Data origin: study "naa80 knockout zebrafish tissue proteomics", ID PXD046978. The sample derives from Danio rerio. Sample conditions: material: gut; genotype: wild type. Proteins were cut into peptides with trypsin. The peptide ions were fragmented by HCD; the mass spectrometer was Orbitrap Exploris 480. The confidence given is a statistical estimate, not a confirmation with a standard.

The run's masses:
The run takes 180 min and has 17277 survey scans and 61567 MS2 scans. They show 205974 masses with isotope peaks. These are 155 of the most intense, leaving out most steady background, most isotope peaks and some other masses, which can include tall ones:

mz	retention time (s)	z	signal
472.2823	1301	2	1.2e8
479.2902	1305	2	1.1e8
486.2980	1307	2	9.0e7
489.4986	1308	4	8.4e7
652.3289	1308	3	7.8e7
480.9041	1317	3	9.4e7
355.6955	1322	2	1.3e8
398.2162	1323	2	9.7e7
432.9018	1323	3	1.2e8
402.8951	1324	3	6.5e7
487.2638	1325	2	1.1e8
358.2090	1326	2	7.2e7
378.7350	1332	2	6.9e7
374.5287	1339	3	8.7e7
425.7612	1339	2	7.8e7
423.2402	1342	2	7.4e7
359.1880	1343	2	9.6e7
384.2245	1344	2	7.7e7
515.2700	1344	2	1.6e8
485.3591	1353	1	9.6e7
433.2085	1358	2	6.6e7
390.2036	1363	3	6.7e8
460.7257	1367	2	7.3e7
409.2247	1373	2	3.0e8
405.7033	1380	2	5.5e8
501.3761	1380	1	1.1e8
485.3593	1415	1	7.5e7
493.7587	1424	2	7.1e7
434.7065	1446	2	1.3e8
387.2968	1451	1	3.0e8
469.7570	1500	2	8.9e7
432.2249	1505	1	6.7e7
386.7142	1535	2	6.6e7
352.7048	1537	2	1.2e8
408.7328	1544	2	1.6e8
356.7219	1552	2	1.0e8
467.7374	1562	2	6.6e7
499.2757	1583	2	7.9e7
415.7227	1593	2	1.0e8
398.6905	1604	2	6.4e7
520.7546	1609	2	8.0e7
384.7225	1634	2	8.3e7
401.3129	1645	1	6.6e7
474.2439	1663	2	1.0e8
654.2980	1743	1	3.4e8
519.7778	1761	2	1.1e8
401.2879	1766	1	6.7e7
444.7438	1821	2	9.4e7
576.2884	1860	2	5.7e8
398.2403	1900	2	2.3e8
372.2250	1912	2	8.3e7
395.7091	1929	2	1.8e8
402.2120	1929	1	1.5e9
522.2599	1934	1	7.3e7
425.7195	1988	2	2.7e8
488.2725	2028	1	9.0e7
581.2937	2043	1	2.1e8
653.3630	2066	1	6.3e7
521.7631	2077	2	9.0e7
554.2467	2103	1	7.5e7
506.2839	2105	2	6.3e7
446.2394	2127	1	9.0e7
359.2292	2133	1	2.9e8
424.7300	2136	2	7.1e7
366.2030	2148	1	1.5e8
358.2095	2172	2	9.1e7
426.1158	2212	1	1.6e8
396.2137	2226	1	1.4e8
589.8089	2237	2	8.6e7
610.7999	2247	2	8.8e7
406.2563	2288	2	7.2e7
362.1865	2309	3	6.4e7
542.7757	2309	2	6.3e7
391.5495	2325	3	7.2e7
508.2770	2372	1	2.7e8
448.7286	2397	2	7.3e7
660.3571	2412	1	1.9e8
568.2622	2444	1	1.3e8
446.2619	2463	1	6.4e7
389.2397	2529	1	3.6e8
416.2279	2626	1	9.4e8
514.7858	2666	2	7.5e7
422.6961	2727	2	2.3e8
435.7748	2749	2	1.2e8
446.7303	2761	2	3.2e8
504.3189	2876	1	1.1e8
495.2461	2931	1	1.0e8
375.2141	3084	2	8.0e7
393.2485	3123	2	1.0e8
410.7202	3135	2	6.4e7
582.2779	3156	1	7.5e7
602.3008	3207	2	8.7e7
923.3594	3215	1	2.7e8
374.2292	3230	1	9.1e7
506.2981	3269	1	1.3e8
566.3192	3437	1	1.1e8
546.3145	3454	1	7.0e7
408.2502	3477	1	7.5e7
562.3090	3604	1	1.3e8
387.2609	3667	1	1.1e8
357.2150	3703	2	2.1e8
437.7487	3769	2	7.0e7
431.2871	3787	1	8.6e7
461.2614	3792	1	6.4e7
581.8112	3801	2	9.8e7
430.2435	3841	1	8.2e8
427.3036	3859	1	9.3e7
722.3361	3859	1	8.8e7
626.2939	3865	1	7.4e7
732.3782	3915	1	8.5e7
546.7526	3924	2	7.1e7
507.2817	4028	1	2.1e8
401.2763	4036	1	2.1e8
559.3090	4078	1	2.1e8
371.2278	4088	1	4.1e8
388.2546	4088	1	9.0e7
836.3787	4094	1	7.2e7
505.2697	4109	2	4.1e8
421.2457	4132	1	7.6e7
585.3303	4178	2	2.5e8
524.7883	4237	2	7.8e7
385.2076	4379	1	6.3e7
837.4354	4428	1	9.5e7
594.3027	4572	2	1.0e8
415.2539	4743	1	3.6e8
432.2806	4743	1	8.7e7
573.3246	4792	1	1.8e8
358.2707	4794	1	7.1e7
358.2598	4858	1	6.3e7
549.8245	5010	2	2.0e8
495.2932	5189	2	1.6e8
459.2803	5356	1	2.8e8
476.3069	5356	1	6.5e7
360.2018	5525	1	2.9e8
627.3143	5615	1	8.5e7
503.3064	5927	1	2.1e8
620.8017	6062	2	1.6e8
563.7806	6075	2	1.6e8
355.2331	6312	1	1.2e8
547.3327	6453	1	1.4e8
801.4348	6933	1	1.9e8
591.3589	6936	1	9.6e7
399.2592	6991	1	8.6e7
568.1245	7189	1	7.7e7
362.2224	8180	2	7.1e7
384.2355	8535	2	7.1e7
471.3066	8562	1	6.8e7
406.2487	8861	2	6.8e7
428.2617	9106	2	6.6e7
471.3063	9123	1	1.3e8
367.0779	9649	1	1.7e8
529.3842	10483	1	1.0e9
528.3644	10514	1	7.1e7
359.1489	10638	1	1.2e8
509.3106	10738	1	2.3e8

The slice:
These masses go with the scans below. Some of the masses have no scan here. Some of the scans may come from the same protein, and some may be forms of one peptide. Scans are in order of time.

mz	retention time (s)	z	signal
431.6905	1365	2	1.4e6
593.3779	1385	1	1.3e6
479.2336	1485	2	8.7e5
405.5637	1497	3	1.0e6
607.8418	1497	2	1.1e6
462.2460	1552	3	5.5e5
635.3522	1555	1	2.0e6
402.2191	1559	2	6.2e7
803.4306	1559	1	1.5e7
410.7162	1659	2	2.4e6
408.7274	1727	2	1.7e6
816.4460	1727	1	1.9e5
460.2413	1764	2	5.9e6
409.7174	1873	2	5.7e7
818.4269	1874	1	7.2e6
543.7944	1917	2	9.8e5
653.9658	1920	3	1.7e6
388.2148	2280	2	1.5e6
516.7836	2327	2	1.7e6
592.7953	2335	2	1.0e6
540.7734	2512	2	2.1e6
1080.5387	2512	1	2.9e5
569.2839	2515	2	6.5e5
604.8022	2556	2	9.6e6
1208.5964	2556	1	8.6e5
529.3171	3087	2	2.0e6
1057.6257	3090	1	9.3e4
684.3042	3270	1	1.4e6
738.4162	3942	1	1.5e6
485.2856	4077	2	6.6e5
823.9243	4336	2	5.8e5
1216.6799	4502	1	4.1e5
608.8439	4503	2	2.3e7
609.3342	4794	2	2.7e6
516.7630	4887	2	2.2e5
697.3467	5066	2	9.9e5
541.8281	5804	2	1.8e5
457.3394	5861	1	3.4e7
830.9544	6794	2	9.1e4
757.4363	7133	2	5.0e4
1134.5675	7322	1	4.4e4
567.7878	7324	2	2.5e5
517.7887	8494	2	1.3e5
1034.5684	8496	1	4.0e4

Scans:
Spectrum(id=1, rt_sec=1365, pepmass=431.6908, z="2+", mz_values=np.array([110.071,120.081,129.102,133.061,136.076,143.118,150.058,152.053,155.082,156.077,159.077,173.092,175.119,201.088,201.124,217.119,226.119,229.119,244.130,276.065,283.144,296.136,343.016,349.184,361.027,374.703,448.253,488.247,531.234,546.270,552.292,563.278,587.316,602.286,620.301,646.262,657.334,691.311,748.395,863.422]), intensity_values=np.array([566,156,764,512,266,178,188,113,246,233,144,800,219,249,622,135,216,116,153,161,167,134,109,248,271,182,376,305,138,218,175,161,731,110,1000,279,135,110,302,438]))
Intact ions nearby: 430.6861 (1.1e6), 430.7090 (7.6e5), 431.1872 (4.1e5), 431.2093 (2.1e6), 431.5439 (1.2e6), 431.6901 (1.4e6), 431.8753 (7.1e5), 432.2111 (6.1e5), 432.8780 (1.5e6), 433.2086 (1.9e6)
Suggested sequence: DC(cam)VRDPT
Est. probability: 90%
Other contenders: none found
Labelled peaks: 217.119 -> y2 | 488.247 -> y4 | 587.316 -> y5 | 276.065 -> b2 | 531.234 -> b4 | 646.262 -> b5

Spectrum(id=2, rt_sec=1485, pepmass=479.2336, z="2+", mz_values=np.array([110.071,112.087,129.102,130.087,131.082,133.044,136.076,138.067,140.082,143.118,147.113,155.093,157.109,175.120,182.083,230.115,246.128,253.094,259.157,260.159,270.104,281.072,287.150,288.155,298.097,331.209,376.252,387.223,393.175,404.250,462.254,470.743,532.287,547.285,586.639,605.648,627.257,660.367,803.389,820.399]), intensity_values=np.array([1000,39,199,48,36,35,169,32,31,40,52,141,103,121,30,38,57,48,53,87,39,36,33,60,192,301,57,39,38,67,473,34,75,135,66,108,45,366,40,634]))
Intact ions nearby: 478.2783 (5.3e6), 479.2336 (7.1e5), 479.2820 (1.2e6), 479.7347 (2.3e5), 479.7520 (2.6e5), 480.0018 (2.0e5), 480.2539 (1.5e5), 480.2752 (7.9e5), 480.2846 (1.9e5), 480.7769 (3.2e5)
Suggested sequence: HC(cam)LTDGVR
Est. probability: 85%
Other contenders: anything else (confidence 15%)
Labelled peaks: 175.120 -> y1 | 331.209 -> y3 | 547.285 -> y5 | 660.367 -> y6 | 820.399 -> y7 | 298.097 -> b2 | 627.257 -> b5 | 157.109 -> y1-H2O | 393.175 -> b3-H2O | 270.104 -> a2 | 110.071 -> H immonium | 112.087 -> R-NH3 immonium | 133.044 -> C(cam) immonium

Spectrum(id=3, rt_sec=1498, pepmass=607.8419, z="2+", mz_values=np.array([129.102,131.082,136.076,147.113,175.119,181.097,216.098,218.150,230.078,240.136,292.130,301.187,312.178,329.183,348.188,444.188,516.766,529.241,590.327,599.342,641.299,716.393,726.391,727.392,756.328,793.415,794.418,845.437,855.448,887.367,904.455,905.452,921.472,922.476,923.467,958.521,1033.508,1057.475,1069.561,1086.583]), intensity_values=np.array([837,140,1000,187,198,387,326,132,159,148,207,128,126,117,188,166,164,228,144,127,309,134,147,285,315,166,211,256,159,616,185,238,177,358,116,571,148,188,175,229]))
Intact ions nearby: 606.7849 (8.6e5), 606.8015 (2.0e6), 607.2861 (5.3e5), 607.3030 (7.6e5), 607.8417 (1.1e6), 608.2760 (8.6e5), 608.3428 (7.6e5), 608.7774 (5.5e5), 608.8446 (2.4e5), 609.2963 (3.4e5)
Suggested sequence: KQLEELQQAK
Est. probability: 99%
Other contenders: none found
Labelled peaks: 147.113 -> y1 | 218.150 -> y2 | 716.393 -> y6 | 845.437 -> y7 | 958.521 -> y8 | 1086.583 -> y9 | 129.102 -> y1-H2O | 329.183 -> y3-NH3 | 1069.561 -> y9-NH3 | 240.136 -> b2-NH3

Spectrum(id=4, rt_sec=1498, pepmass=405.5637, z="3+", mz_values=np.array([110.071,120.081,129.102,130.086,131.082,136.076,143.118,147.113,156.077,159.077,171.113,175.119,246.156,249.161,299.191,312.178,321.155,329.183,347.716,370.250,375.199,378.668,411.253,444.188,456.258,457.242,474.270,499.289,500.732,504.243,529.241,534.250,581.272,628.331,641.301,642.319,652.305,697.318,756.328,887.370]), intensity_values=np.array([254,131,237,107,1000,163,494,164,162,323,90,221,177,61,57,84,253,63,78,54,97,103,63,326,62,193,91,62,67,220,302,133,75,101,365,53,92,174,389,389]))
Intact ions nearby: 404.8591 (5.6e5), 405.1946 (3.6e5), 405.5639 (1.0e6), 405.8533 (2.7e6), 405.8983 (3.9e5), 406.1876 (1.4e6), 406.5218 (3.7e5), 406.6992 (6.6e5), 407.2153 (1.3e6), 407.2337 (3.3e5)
Suggested sequence: KQLEELQQAK
Est. probability: 90%
Other contenders: none found
Labelled peaks: 147.113 -> y1 | 474.270 -> y4 | 370.250 -> b3 | 499.289 -> b4 | 628.331 -> b5 | 129.102 -> y1-H2O | 130.086 -> y1-NH3 | 329.183 -> y3-NH3 | 456.258 -> y4-H2O | 457.242 -> y4-NH3 | 120.081 -> b2-H2O^2+

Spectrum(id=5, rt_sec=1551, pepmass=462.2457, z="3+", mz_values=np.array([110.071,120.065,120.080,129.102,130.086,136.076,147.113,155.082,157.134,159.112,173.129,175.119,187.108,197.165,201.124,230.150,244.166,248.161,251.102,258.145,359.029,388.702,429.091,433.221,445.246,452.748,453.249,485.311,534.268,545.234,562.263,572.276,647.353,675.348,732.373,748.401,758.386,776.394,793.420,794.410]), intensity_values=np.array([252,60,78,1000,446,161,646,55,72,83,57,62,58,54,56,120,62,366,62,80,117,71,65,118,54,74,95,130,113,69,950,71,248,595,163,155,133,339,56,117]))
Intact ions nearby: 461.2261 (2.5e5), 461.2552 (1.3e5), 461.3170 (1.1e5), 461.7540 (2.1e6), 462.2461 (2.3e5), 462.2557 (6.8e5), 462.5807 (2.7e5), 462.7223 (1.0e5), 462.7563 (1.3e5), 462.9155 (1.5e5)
Suggested sequence: KIDYQDHPLQK
Est. probability: 90%
Other contenders: none found
Labelled peaks: 147.113 -> y1 | 485.311 -> y4 | 572.276 -> y9^2+ | 129.102 -> y1-H2O | 130.086 -> y1-NH3 | 258.145 -> y2-NH3 | 110.071 -> H immonium | 136.076 -> Y immonium

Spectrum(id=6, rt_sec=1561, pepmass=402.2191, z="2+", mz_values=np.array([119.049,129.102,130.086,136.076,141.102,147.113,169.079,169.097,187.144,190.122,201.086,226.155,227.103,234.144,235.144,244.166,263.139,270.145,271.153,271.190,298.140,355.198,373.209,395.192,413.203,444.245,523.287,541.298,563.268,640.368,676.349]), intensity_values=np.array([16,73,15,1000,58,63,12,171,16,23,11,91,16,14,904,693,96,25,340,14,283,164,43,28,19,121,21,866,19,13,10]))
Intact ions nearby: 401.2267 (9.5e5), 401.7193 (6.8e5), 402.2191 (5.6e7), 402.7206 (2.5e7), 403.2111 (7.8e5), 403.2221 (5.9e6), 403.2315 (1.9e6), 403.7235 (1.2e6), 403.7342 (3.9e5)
Suggested sequence: YVPAEPK
Est. probability: 99%
Other contenders: none found
Labelled peaks: 147.113 -> y1 | 244.166 -> y2 | 373.209 -> y3 | 444.245 -> y4 | 541.298 -> y5 | 271.153 -> y5^2+ | 640.368 -> y6 | 263.139 -> b2 | 129.102 -> y1-H2O | 130.086 -> y1-NH3 | 226.155 -> y2-H2O | 355.198 -> y3-H2O | 523.287 -> y5-H2O | 235.144 -> a2 | 141.102 -> int PA-CO | 169.097 -> int PA | 201.086 -> int AE | 227.103 -> int EP | 298.140 -> int PAE | 395.192 -> int PAEP | 136.076 -> Y immonium

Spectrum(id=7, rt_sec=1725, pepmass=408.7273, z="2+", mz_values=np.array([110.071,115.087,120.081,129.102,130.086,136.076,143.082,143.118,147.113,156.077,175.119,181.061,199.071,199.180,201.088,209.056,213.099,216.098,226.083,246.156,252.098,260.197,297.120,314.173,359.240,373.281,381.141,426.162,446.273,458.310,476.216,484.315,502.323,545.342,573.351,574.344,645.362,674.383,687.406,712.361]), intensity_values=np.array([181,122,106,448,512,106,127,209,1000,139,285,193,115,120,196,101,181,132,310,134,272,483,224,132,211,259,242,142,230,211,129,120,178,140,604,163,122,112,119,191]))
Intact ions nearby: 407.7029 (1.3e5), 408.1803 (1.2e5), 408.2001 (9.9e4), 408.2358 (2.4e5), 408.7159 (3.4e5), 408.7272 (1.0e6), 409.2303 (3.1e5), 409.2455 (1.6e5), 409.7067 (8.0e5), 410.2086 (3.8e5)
Suggested sequence: ENAEIIK
Est. probability: 99%
Other contenders: none found
Labelled peaks: 147.113 -> y1 | 260.197 -> y2 | 373.281 -> y3 | 502.323 -> y4 | 687.406 -> y6 | 129.102 -> y1-H2O | 130.086 -> y1-NH3 | 484.315 -> y4-H2O | 226.083 -> b2-H2O | 297.120 -> b3-H2O | 426.162 -> b4-H2O | 216.098 -> a2 | 201.088 -> int AE | 314.173 -> int AEI

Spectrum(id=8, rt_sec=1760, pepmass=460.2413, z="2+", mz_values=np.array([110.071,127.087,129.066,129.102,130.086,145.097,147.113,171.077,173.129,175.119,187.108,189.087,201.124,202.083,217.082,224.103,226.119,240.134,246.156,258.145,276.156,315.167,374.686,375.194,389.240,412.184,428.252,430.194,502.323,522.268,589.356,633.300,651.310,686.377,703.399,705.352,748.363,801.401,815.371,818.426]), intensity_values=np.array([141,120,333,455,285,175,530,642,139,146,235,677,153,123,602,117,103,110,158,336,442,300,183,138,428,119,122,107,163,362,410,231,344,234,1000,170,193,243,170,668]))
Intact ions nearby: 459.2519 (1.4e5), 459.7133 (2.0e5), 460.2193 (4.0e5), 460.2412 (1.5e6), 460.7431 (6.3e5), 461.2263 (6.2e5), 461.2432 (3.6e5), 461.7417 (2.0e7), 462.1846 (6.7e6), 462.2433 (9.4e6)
Suggested sequence: TDNSLIEK
Est. probability: 99%
Other contenders: none found
Labelled peaks: 147.113 -> y1 | 276.156 -> y2 | 389.240 -> y3 | 502.323 -> y4 | 589.356 -> y5 | 703.399 -> y6 | 818.426 -> y7 | 217.082 -> b2 | 129.102 -> y1-H2O | 130.086 -> y1-NH3 | 258.145 -> y2-H2O | 686.377 -> y6-NH3 | 801.401 -> y7-NH3 | 189.087 -> a2 | 173.129 -> int SL-CO | 201.124 -> int SL | 202.083 -> int NS | 315.167 -> int NSL | 428.252 -> int NSLI | 430.194 -> int DNSL

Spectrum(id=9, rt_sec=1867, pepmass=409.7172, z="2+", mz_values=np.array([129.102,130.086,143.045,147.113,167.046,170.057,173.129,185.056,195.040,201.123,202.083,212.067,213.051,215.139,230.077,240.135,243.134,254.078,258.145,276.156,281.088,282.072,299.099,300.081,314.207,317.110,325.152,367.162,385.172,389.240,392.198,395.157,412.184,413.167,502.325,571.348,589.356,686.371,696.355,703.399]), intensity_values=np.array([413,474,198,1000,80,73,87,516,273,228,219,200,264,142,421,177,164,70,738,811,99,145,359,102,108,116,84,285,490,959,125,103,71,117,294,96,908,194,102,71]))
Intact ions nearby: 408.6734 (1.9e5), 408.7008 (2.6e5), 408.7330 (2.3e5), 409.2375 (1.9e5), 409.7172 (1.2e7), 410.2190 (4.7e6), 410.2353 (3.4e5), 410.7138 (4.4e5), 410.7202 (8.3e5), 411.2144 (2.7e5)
Against scan 8, this peptide measures about 101.05 Da lighter. Recurring here: that scan's y1, y2, y3, y4, y5 and y6.
Suggested sequence: DNSLIEK
Est. probability: 99%
Other contenders: none found
Labelled peaks: 147.113 -> y1 | 276.156 -> y2 | 389.240 -> y3 | 502.325 -> y4 | 589.356 -> y5 | 703.399 -> y6 | 230.077 -> b2 | 317.110 -> b3 | 129.102 -> y1-H2O | 130.086 -> y1-NH3 | 258.145 -> y2-H2O | 571.348 -> y5-H2O | 686.371 -> y6-NH3 | 212.067 -> b2-H2O | 213.051 -> b2-NH3 | 299.099 -> b3-H2O | 300.081 -> b3-NH3 | 412.184 -> b4-H2O | 413.167 -> b4-NH3 | 202.083 -> a2 | 173.129 -> int SL-CO | 201.123 -> int SL | 215.139 -> int IE-CO | 243.134 -> int IE | 314.207 -> int SLI

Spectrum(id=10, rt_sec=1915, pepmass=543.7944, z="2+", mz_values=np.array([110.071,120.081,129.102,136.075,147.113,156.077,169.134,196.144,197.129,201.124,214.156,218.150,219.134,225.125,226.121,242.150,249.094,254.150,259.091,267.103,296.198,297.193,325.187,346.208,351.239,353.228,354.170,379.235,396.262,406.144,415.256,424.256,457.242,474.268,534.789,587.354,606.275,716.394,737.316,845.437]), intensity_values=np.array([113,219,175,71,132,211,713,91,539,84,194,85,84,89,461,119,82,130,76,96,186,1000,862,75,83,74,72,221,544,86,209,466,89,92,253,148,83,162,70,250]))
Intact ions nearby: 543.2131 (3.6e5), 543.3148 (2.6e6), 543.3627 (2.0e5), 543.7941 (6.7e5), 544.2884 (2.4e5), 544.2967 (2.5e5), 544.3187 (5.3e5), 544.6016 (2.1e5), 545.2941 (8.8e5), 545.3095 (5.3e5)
Against scan 3, this peptide measures about 128.10 Da lighter. Shared peaks include that scan's y1, y2, y6 and y7.
Suggested sequence: QLEELQQAK
Est. probability: 99%
Other contenders: none found
Labelled peaks: 147.113 -> y1 | 218.150 -> y2 | 346.208 -> y3 | 474.268 -> y4 | 587.354 -> y5 | 716.394 -> y6 | 845.437 -> y7 | 242.150 -> b2 | 129.102 -> y1-H2O | 201.124 -> y2-NH3 | 457.242 -> y4-NH3 | 225.125 -> b2-NH3 | 354.170 -> b3-NH3 | 214.156 -> a2 | 534.789 -> p-H2O^2+

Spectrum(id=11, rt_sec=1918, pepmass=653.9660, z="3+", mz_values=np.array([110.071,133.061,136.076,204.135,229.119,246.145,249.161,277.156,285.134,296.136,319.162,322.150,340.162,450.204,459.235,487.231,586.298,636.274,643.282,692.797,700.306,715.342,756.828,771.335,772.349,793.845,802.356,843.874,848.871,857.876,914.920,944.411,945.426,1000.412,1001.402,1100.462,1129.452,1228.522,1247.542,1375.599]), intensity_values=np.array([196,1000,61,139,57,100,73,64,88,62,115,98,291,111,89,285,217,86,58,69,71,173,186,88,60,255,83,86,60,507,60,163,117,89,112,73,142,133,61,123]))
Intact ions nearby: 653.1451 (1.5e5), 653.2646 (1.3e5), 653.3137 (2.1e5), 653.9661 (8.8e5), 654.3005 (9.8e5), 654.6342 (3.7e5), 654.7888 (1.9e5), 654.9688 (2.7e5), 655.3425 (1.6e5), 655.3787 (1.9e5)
Suggested sequence: TTHFVEGGDAGNREDQIN
Est. probability: 99%
Other contenders: none found
Labelled peaks: 133.061 -> y1 | 246.145 -> y2 | 340.162 -> b3 | 487.231 -> b4 | 586.298 -> b5 | 715.342 -> b6 | 944.411 -> b9 | 793.845 -> b15^2+ | 857.876 -> b16^2+ | 229.119 -> y2-NH3 | 1228.522 -> y12-NH3 | 802.356 -> y15-NH3^2+ | 322.150 -> b3-H2O | 848.871 -> b16-H2O^2+ | 459.235 -> a4 | 285.134 -> int HF | 110.071 -> H immonium

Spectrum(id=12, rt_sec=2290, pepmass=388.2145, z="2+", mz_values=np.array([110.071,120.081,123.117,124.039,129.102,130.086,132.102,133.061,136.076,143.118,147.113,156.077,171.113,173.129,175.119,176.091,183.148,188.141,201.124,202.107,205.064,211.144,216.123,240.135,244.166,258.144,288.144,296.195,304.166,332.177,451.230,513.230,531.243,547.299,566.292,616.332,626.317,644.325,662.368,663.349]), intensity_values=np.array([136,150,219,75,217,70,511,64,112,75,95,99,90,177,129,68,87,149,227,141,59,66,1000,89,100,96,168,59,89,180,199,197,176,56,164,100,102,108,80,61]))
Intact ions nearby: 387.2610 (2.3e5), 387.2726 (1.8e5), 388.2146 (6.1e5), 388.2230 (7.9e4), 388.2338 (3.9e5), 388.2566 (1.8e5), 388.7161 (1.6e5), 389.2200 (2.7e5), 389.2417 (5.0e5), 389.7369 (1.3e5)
Suggested sequence: no reliable match

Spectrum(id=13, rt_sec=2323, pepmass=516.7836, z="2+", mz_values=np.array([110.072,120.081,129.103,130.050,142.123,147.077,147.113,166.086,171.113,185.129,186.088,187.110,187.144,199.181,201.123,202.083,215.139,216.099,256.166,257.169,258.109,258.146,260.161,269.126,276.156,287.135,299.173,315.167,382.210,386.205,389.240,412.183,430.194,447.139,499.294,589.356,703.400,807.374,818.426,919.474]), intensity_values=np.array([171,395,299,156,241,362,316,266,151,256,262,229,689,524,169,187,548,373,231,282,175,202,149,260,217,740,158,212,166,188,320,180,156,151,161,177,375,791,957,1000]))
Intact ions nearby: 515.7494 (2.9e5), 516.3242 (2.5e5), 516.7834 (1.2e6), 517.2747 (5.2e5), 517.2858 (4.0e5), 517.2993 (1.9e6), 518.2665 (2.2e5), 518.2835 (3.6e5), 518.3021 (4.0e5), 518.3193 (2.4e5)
Against scan 8, this peptide measures about 113.08 Da heavier. Recurring here: that scan's y1, y2, y3, y5, y6 and y7.
Suggested sequence: LTDNSLIEK
Est. probability: 99%
Other contenders: none found
Labelled peaks: 147.113 -> y1 | 276.156 -> y2 | 389.240 -> y3 | 589.356 -> y5 | 703.400 -> y6 | 818.426 -> y7 | 919.474 -> y8 | 215.139 -> b2 | 129.103 -> y1-H2O | 258.146 -> y2-H2O | 187.144 -> a2 | 315.167 -> int NSL | 430.194 -> int DNSL

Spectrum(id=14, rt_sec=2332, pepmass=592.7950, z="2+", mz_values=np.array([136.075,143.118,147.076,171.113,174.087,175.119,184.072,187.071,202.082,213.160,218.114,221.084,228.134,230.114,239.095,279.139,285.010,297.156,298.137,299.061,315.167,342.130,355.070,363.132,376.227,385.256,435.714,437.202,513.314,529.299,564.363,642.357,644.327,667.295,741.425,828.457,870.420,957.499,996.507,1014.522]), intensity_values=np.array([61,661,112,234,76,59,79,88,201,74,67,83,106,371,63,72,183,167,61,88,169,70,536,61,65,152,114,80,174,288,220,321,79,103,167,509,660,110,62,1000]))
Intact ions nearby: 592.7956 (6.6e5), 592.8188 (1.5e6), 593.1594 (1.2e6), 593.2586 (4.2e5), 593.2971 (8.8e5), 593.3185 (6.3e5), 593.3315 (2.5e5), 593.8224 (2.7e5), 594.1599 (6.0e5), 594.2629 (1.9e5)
Suggested sequence: NSIPEDPVEGK
Est. probability: 85%
Other contenders: anything else (confidence 15%)
Labelled peaks: 529.299 -> y5 | 644.327 -> y6 | 870.420 -> y8 | 435.714 -> y8^2+ | 202.082 -> b2 | 315.167 -> b3 | 184.072 -> b2-H2O | 297.156 -> b3-H2O | 298.137 -> b3-NH3 | 174.087 -> a2 | 342.130 -> int PED | 667.295 -> int PEDPVE

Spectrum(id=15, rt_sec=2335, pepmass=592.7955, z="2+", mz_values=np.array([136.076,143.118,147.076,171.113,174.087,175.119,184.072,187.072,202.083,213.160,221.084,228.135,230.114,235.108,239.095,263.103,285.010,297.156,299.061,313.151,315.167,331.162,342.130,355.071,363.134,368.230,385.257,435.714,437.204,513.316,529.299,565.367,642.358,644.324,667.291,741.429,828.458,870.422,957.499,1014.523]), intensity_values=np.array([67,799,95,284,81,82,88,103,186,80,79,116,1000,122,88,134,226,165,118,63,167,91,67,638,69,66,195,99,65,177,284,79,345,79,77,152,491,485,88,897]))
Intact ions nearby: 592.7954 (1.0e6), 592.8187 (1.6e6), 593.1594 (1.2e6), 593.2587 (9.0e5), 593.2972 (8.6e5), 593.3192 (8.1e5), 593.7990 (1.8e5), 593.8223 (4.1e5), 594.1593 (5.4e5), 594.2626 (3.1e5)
Same precursor as scan 14 and at about the same time. The peaks in common include scan 14's b2, b3, y5, y6, y8 and y8^2+.
Suggested sequence: NSIPEDPVEGK
Est. probability: 80%
Other contenders: anything else (confidence 20%)
Labelled peaks: 529.299 -> y5 | 644.324 -> y6 | 870.422 -> y8 | 435.714 -> y8^2+ | 202.083 -> b2 | 315.167 -> b3 | 184.072 -> b2-H2O | 297.156 -> b3-H2O | 174.087 -> a2

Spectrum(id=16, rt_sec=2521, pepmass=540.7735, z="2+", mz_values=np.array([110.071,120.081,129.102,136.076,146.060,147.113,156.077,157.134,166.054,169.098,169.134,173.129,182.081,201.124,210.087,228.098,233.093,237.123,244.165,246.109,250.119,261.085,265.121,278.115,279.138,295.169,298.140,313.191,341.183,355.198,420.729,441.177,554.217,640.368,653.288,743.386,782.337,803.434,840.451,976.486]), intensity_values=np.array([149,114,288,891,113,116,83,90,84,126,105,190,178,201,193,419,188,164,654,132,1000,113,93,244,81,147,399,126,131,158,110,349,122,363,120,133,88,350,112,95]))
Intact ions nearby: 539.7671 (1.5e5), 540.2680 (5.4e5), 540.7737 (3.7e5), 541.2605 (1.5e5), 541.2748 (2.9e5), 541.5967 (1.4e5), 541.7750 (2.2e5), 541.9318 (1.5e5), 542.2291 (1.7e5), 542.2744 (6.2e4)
Relative to scan 6, the neutral mass is about 277.11 Da heavier. The peaks in common include that scan's y1, y2 and y6.
Suggested sequence: NYYVPAEPK
Est. probability: 95%
Other contenders: none found
Labelled peaks: 147.113 -> y1 | 244.165 -> y2 | 640.368 -> y6 | 803.434 -> y7 | 278.115 -> b2 | 441.177 -> b3 | 129.102 -> y1-H2O | 355.198 -> y3-H2O | 261.085 -> b2-NH3 | 250.119 -> a2 | 169.098 -> int PA | 298.140 -> int PAE | 136.076 -> Y immonium

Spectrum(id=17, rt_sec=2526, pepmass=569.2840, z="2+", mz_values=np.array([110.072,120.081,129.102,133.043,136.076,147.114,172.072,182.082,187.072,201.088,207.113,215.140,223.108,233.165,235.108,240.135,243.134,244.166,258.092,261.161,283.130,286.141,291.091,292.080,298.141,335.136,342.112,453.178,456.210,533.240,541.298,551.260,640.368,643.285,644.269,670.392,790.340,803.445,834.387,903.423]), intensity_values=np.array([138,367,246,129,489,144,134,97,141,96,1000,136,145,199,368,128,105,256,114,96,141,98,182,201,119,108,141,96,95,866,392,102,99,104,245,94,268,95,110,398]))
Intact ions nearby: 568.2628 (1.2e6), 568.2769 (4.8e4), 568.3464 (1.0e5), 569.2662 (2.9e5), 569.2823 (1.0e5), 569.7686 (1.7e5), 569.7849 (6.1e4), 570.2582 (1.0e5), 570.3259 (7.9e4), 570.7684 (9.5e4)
Compared with scan 16, the neutral mass is about 57.02 Da heavier. Recurring here: scan 16's y1, y2 and y6. Moved by the same mass: scan 16's b2 to 335.136 (b3 here).
Suggested sequence: GNYYVPAEPK
Est. probability: 99%
Other contenders: none found
Labelled peaks: 147.114 -> y1 | 244.166 -> y2 | 541.298 -> y5 | 640.368 -> y6 | 172.072 -> b2 | 335.136 -> b3 | 129.102 -> y1-H2O | 298.141 -> int PAE | 136.076 -> Y immonium

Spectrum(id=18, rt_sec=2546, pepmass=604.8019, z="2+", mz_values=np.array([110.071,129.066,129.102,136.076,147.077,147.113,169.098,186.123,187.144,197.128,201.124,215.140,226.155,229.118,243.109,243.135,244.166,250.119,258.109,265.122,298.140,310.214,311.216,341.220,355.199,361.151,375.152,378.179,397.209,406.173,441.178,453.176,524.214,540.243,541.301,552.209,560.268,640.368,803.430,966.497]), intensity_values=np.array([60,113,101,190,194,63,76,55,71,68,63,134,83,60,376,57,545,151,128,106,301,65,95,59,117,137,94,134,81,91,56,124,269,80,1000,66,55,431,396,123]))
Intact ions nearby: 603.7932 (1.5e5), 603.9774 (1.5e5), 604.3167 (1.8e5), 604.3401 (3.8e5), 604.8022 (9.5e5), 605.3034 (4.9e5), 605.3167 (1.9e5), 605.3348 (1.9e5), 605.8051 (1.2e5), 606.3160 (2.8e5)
Against scan 17, the neutral mass is about 71.04 Da heavier. Recurring here: scan 17's y1, y2, y5 and y6. Moved by the same mass: scan 17's b2 to 243.109 (b3 here), b3 to 406.173 (b4 here).
Suggested sequence: AGNYYVPAEPK
Est. probability: 99%
Other contenders: none found
Labelled peaks: 147.113 -> y1 | 244.166 -> y2 | 541.301 -> y5 | 640.368 -> y6 | 803.430 -> y7 | 966.497 -> y8 | 129.066 -> b2 | 243.109 -> b3 | 406.173 -> b4 | 129.102 -> y1-H2O | 226.155 -> y2-H2O | 355.199 -> y3-H2O | 552.209 -> b5-NH3 | 378.179 -> a4 | 169.098 -> int PA | 197.128 -> int VP | 298.140 -> int PAE | 397.209 -> int VPAE | 441.178 -> int NYY | 540.243 -> int NYYV | 136.076 -> Y immonium

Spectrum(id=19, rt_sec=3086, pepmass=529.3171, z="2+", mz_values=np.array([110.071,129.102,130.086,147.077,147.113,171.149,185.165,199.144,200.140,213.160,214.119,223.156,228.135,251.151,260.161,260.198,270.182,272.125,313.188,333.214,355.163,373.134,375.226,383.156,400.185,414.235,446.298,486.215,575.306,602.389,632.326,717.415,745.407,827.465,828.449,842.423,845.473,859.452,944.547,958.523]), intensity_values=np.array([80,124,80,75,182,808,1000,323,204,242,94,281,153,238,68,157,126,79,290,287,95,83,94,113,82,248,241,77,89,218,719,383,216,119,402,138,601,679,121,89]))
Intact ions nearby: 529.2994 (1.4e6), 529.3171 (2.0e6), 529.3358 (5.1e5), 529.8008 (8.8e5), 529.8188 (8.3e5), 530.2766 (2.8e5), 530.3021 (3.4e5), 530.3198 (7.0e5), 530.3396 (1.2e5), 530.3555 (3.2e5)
Suggested sequence: LVQDGVISVK
Est. probability: 99%
Other contenders: none found
Labelled peaks: 147.113 -> y1 | 333.214 -> y3 | 446.298 -> y4 | 602.389 -> y6 | 717.415 -> y7 | 845.473 -> y8 | 944.547 -> y9 | 213.160 -> b2 | 129.102 -> y1-H2O | 130.086 -> y1-NH3 | 827.465 -> y8-H2O | 828.449 -> y8-NH3 | 414.235 -> y8-H2O^2+ | 185.165 -> a2 | 200.140 -> int VQ-CO | 228.135 -> int VQ | 270.182 -> int GVI | 272.125 -> int DGV | 400.185 -> int VQDG

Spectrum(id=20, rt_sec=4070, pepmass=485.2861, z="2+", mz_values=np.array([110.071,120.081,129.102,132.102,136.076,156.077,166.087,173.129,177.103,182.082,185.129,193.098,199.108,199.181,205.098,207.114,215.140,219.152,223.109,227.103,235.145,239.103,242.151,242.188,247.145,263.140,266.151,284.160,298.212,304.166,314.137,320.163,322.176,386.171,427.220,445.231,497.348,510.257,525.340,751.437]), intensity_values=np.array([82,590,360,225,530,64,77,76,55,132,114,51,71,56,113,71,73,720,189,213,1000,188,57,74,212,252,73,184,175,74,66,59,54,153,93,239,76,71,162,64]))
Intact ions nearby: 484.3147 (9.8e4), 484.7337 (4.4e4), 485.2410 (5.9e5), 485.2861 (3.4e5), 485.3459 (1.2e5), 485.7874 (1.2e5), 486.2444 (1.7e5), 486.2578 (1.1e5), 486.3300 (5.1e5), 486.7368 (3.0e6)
Suggested sequence: KIPSVPESL
Est. probability: 80%
Other contenders: anything else (confidence 20%)
Labelled peaks: 132.102 -> y1 | 445.231 -> y4 | 242.188 -> b2 | 525.340 -> b5 | 751.437 -> b7 | 427.220 -> y4-H2O | 497.348 -> a5

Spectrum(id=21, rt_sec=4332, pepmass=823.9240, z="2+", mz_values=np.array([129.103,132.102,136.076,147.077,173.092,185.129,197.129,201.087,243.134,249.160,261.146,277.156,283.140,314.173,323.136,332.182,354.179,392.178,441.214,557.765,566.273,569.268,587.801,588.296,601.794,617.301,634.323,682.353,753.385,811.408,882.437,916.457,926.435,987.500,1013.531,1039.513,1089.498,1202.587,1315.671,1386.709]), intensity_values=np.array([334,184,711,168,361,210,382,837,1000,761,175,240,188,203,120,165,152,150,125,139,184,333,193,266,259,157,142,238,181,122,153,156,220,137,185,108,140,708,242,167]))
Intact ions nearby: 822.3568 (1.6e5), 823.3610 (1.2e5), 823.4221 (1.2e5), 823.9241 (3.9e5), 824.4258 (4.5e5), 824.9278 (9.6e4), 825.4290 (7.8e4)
Suggested sequence: LYDNKPGQASGAIAEI
Est. probability: 99%
Other contenders: none found
Labelled peaks: 132.102 -> y1 | 261.146 -> y2 | 332.182 -> y3 | 1013.531 -> y11 | 277.156 -> b2 | 634.323 -> b5 | 916.457 -> b8 | 987.500 -> b9 | 566.273 -> b11^2+ | 1202.587 -> b12 | 601.794 -> b12^2+ | 1315.671 -> b13 | 1386.709 -> b14 | 243.134 -> y2-H2O | 314.173 -> y3-H2O | 617.301 -> b5-NH3 | 557.765 -> b11-NH3^2+ | 249.160 -> a2 | 173.092 -> int AE-CO | 185.129 -> int AI | 201.087 -> int AE | 283.140 -> int PGQ | 354.179 -> int PGQA | 441.214 -> int PGQAS | 136.076 -> Y immonium

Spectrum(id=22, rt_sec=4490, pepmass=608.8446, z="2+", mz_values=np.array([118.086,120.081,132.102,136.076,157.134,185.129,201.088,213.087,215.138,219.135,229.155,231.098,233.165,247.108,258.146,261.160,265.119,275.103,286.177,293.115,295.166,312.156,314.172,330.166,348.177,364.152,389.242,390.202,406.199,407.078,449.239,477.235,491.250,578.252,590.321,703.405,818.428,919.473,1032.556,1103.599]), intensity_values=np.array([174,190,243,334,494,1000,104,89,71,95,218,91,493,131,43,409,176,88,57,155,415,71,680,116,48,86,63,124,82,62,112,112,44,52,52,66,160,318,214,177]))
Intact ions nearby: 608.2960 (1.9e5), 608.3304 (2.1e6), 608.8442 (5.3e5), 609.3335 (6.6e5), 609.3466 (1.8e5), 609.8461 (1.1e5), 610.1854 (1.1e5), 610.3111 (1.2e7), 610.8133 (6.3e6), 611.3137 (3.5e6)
Against scan 13, this peptide measures about 184.12 Da heavier. Shared peaks include scan 13's y3, y6, y7 and y8.
Suggested sequence: IALTDNSLIEK
Est. probability: 99%
Other contenders: none found
Labelled peaks: 389.242 -> y3 | 703.405 -> y6 | 818.428 -> y7 | 919.473 -> y8 | 1032.556 -> y9 | 1103.599 -> y10 | 185.129 -> b2 | 258.146 -> y2-H2O | 286.177 -> y5-H2O^2+ | 157.134 -> a2 | 312.156 -> int LTD-H2O | 330.166 -> int LTD

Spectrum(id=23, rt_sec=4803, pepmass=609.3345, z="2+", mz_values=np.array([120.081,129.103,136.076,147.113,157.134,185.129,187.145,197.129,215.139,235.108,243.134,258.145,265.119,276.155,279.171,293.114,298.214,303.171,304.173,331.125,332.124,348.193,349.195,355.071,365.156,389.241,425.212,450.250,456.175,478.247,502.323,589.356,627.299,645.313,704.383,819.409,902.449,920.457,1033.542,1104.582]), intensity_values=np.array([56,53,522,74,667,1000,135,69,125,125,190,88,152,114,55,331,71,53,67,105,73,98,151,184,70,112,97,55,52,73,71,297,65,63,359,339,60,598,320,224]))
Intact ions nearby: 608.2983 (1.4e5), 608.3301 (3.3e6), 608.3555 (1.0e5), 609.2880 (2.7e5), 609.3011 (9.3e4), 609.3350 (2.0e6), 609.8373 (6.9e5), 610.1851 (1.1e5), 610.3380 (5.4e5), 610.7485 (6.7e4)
Compared with scan 22, this peptide measures about 0.98 Da heavier. Recurring here: scan 22's b2 and y3. Moved by the same mass: scan 22's y6 to 704.383, y7 to 819.409, y8 to 920.457, y9 to 1033.542, y10 to 1104.582.
Suggested sequence: IALTDN(deam)SLIEK
Est. probability: 99%
Other contenders: none found
Labelled peaks: 147.113 -> y1 | 276.155 -> y2 | 389.241 -> y3 | 502.323 -> y4 | 589.356 -> y5 | 704.383 -> y6 | 819.409 -> y7 | 920.457 -> y8 | 1033.542 -> y9 | 1104.582 -> y10 | 185.129 -> b2 | 298.214 -> b3 | 129.103 -> y1-H2O | 258.145 -> y2-H2O | 902.449 -> y8-H2O | 157.134 -> a2 | 187.145 -> int LT-CO | 197.129 -> int LT-H2O | 215.139 -> int LT | 243.134 -> int IE

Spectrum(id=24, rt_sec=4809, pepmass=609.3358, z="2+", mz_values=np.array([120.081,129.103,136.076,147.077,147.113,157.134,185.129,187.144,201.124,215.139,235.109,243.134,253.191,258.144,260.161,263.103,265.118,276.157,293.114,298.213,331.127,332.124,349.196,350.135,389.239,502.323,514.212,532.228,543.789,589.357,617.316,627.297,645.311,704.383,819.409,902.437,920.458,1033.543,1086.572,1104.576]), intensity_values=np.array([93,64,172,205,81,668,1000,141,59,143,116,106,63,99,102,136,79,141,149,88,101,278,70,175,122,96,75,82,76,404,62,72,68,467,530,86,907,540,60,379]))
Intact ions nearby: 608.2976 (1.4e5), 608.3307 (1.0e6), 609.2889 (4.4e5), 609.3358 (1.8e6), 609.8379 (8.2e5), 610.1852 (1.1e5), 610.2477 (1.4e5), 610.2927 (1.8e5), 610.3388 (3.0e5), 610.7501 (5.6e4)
Same precursor as scan 23 and at about the same time. Shared peaks include that scan's y3, y4, y5, y6, y7, y8, y9 and y10.
Suggested sequence: IALTDN(deam)SLIEK
Est. probability: 99%
Other contenders: none found
Labelled peaks: 147.113 -> y1 | 276.157 -> y2 | 389.239 -> y3 | 502.323 -> y4 | 589.357 -> y5 | 704.383 -> y6 | 819.409 -> y7 | 920.458 -> y8 | 1033.543 -> y9 | 1104.576 -> y10 | 185.129 -> b2 | 298.213 -> b3 | 129.103 -> y1-H2O | 258.144 -> y2-H2O | 1086.572 -> y10-H2O | 543.789 -> y10-H2O^2+ | 157.134 -> a2 | 187.144 -> int LT-CO | 201.124 -> int SL | 215.139 -> int LT | 243.134 -> int IE

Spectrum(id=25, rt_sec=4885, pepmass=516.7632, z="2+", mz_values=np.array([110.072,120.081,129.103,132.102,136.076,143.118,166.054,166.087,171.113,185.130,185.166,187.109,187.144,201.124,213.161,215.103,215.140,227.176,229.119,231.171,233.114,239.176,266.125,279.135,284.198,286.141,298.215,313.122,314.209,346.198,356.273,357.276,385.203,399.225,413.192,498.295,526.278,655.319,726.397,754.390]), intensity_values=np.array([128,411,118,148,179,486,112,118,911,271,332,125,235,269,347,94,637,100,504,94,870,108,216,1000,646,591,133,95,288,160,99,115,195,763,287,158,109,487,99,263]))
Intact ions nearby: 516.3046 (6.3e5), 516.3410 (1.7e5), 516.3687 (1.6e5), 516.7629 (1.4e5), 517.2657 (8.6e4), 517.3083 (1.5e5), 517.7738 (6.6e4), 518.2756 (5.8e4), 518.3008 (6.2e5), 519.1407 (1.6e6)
Suggested sequence: AGHFIEVPY
Est. probability: 99%
Other contenders: none found
Labelled peaks: 279.135 -> y2 | 266.125 -> b3 | 413.192 -> b4 | 526.278 -> b5 | 655.319 -> b6 | 754.390 -> b7 | 726.397 -> a7 | 110.072 -> H immonium | 120.081 -> F immonium | 136.076 -> Y immonium

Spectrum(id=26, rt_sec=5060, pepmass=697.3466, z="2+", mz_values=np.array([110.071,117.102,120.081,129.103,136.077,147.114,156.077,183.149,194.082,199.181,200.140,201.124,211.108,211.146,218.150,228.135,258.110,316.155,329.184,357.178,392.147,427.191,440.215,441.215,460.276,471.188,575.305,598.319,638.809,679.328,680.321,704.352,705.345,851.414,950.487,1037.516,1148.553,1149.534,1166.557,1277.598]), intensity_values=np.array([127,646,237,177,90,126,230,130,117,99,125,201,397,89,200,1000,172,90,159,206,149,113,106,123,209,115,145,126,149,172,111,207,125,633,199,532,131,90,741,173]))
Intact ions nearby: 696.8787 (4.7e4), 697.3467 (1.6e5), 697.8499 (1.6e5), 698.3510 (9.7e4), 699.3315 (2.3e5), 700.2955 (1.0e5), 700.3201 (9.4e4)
Suggested sequence: VQESVFEDLEAK
Est. probability: 99%
Other contenders: none found
Labelled peaks: 147.114 -> y1 | 218.150 -> y2 | 460.276 -> y4 | 575.305 -> y5 | 704.352 -> y6 | 851.414 -> y7 | 950.487 -> y8 | 1037.516 -> y9 | 1166.557 -> y10 | 228.135 -> b2 | 357.178 -> b3 | 129.103 -> y1-H2O | 201.124 -> y2-NH3 | 1148.553 -> y10-H2O | 1149.534 -> y10-NH3 | 1277.598 -> y11-NH3 | 638.809 -> y11-H2O^2+ | 211.108 -> b2-NH3 | 200.140 -> a2 | 329.184 -> a3 | 258.110 -> int QE | 392.147 -> int FED | 120.081 -> F immonium

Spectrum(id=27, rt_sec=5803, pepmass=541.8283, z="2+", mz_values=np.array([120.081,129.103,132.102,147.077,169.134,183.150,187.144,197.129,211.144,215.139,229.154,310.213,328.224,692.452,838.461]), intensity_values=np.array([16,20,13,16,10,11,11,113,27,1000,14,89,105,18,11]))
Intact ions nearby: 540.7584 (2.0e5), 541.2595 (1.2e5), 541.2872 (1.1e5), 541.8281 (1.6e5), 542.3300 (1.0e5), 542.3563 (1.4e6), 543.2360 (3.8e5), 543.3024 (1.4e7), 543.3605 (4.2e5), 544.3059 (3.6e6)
Suggested sequence: KIPSVPESLL
Est. probability: 60%
Other contenders: anything else (confidence 40%)
Labelled peaks: 132.102 -> y1 | 838.461 -> b8

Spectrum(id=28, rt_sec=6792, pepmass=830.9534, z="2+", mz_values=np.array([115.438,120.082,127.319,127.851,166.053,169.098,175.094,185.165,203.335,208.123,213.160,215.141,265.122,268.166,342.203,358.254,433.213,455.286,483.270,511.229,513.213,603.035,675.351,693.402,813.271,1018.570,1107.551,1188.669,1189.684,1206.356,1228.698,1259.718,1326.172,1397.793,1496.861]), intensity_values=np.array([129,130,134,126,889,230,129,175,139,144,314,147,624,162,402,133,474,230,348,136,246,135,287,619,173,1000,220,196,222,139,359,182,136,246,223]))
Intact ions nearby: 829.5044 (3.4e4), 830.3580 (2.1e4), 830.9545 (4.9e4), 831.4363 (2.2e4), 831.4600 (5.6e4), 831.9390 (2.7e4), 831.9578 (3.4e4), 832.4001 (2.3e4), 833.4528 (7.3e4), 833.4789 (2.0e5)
Suggested sequence: LVELVPHPETLPAVM(ox)
Est. probability: 99%
Other contenders: none found
Labelled peaks: 166.053 -> y1 | 265.122 -> y2 | 433.213 -> y4 | 1107.551 -> y10 | 213.160 -> b2 | 342.203 -> b3 | 455.286 -> b4 | 1228.698 -> b11 | 185.165 -> a2 | 268.166 -> int PAV | 675.351 -> int PHPETL

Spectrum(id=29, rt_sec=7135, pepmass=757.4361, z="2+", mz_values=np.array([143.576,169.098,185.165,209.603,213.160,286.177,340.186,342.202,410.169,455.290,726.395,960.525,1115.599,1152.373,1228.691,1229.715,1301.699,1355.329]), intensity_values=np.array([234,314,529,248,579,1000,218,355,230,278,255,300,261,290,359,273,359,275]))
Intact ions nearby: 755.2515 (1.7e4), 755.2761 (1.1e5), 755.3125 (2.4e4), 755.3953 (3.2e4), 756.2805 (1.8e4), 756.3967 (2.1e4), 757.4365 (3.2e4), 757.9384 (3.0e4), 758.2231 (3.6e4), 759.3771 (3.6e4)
Against scan 28, this peptide measures about 147.03 Da lighter. Shared peaks include scan 28's b2, b3, b4 and b11. Shifted by that mass: that scan's y4 to 286.177 (y3 here), y10 to 960.525 (y9 here).
Suggested sequence: LVELVPHPETLPAV
Est. probability: 99%
Other contenders: none found
Labelled peaks: 286.177 -> y3 | 726.395 -> y7 | 960.525 -> y9 | 1301.699 -> y12 | 213.160 -> b2 | 342.202 -> b3 | 455.290 -> b4 | 1115.599 -> b10 | 1228.691 -> b11 | 185.165 -> a2 | 169.098 -> int PA

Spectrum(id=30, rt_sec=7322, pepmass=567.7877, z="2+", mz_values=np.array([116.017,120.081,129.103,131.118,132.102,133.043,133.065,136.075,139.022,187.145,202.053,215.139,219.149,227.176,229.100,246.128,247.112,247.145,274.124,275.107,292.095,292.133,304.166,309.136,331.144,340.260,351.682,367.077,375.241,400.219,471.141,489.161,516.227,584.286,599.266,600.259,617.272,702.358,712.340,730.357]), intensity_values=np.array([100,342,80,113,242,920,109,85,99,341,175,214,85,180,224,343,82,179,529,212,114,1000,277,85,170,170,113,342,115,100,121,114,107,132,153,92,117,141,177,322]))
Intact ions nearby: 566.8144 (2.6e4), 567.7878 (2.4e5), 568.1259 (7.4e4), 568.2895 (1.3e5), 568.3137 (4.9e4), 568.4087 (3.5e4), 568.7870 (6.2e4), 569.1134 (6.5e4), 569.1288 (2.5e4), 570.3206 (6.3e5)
Suggested sequence: TLGQC(cam)GIIC(cam)I
Est. probability: 99%
Other contenders: none found
Labelled peaks: 132.102 -> y1 | 292.133 -> y2 | 215.139 -> b2 | 400.219 -> b4 | 617.272 -> b6 | 730.357 -> b7 | 274.124 -> y2-H2O | 599.266 -> b6-H2O | 712.340 -> b7-H2O | 187.145 -> a2 | 702.358 -> a7 | 331.144 -> int C(cam)GI | 133.043 -> C(cam) immonium

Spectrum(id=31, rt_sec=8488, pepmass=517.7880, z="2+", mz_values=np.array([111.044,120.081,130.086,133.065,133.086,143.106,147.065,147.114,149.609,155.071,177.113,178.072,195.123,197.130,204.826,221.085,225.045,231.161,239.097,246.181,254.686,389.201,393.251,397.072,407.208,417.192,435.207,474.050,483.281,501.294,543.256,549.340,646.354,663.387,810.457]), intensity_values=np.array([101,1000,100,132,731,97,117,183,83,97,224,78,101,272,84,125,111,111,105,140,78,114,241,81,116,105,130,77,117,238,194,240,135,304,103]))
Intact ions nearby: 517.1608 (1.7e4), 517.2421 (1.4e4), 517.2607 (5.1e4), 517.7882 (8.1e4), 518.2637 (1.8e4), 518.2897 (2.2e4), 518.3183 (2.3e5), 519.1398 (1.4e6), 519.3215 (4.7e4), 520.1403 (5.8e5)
Suggested sequence: (pyro)-QIFNGVFVK
Est. probability: 99%
Other contenders: none found
Labelled peaks: 147.114 -> y1 | 246.181 -> y2 | 393.251 -> y3 | 549.340 -> y5 | 663.387 -> y6 | 810.457 -> y7 | 543.256 -> b5 | 130.086 -> y1-NH3 | 646.354 -> y6-NH3 | 197.130 -> a2 | 120.081 -> F immonium

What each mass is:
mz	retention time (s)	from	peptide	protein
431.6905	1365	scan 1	DC(cam)VRDPT	gig2e
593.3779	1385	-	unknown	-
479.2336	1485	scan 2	HC(cam)LTDGVR	-
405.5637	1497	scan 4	KQLEELQQAK	cryl1
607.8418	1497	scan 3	KQLEELQQAK	cryl1
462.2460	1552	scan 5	KIDYQDHPLQK	gig2e
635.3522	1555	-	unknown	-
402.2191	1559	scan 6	YVPAEPK	rpl7
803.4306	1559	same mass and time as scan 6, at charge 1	YVPAEPK	rpl7
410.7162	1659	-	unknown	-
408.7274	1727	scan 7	ENAEIIK	gig2e
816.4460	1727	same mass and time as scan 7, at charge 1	ENAEIIK	gig2e
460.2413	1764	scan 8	TDNSLIEK	rpl7
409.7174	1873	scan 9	DNSLIEK	rpl7
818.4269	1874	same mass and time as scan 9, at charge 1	DNSLIEK	rpl7
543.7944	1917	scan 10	QLEELQQAK	cryl1
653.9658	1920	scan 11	TTHFVEGGDAGNREDQIN	rpl7
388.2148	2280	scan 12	unknown	-
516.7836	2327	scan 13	LTDNSLIEK	rpl7
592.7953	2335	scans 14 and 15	NSIPEDPVEGK	gig2e
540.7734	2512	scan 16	NYYVPAEPK	rpl7
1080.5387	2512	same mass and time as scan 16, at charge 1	NYYVPAEPK	rpl7
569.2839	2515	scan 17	GNYYVPAEPK	rpl7
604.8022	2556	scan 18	AGNYYVPAEPK	rpl7
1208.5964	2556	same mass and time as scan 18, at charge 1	AGNYYVPAEPK	rpl7
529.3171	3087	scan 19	LVQDGVISVK	cryl1
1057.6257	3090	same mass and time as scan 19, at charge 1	LVQDGVISVK	cryl1
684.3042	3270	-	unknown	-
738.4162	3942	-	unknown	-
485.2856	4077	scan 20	KIPSVPESL (uncertain)	rpl7, if the peptide is right
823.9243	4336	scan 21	LYDNKPGQASGAIAEI	cryl1
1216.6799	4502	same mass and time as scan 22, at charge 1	IALTDNSLIEK	rpl7
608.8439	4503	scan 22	IALTDNSLIEK	rpl7
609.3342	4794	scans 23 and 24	IALTDN(deam)SLIEK	rpl7
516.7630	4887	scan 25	AGHFIEVPY	acot22
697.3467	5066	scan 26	VQESVFEDLEAK	cryl1
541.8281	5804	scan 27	KIPSVPESLL (uncertain)	rpl7, if the peptide is right
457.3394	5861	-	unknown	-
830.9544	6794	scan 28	LVELVPHPETLPAVM(ox)	cryl1
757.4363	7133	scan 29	LVELVPHPETLPAV	cryl1
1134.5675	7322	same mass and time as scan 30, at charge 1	TLGQC(cam)GIIC(cam)I	rpl7
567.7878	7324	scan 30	TLGQC(cam)GIIC(cam)I	rpl7
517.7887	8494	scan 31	(pyro)-QIFNGVFVK	rpl7
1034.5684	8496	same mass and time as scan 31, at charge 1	(pyro)-QIFNGVFVK	rpl7

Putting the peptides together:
- Scans 1, 5, 7 and 14: 4 peptides of Gig2-like protein DreE (gig2e, A0A2R9YJN9). These scans cover residues 385-395, 441-451, 462-468 and 555-561 of its 572 residues. Scan 15 may belong here too.
- Scans 3, 4, 10, 19, 21, 26, 28 and 29: 7 peptides of L-gulonate 3-dehydrogenase (cryl1, Q0V973). These scans cover residues 34-49, 51-60, 91-102, 155-169 and 209-218 of its 315 residues.
- Scans 6, 8, 9, 11, 13, 16, 17, 18, 22, 23, 24, 30 and 31: 11 peptides of Large ribosomal subunit protein uL30 (rpl7, Q6Q417). These scans cover residues 76-86, 114-122, 165-185 and 222-239 of its 246 residues. Scans 20 and 27 may belong here too.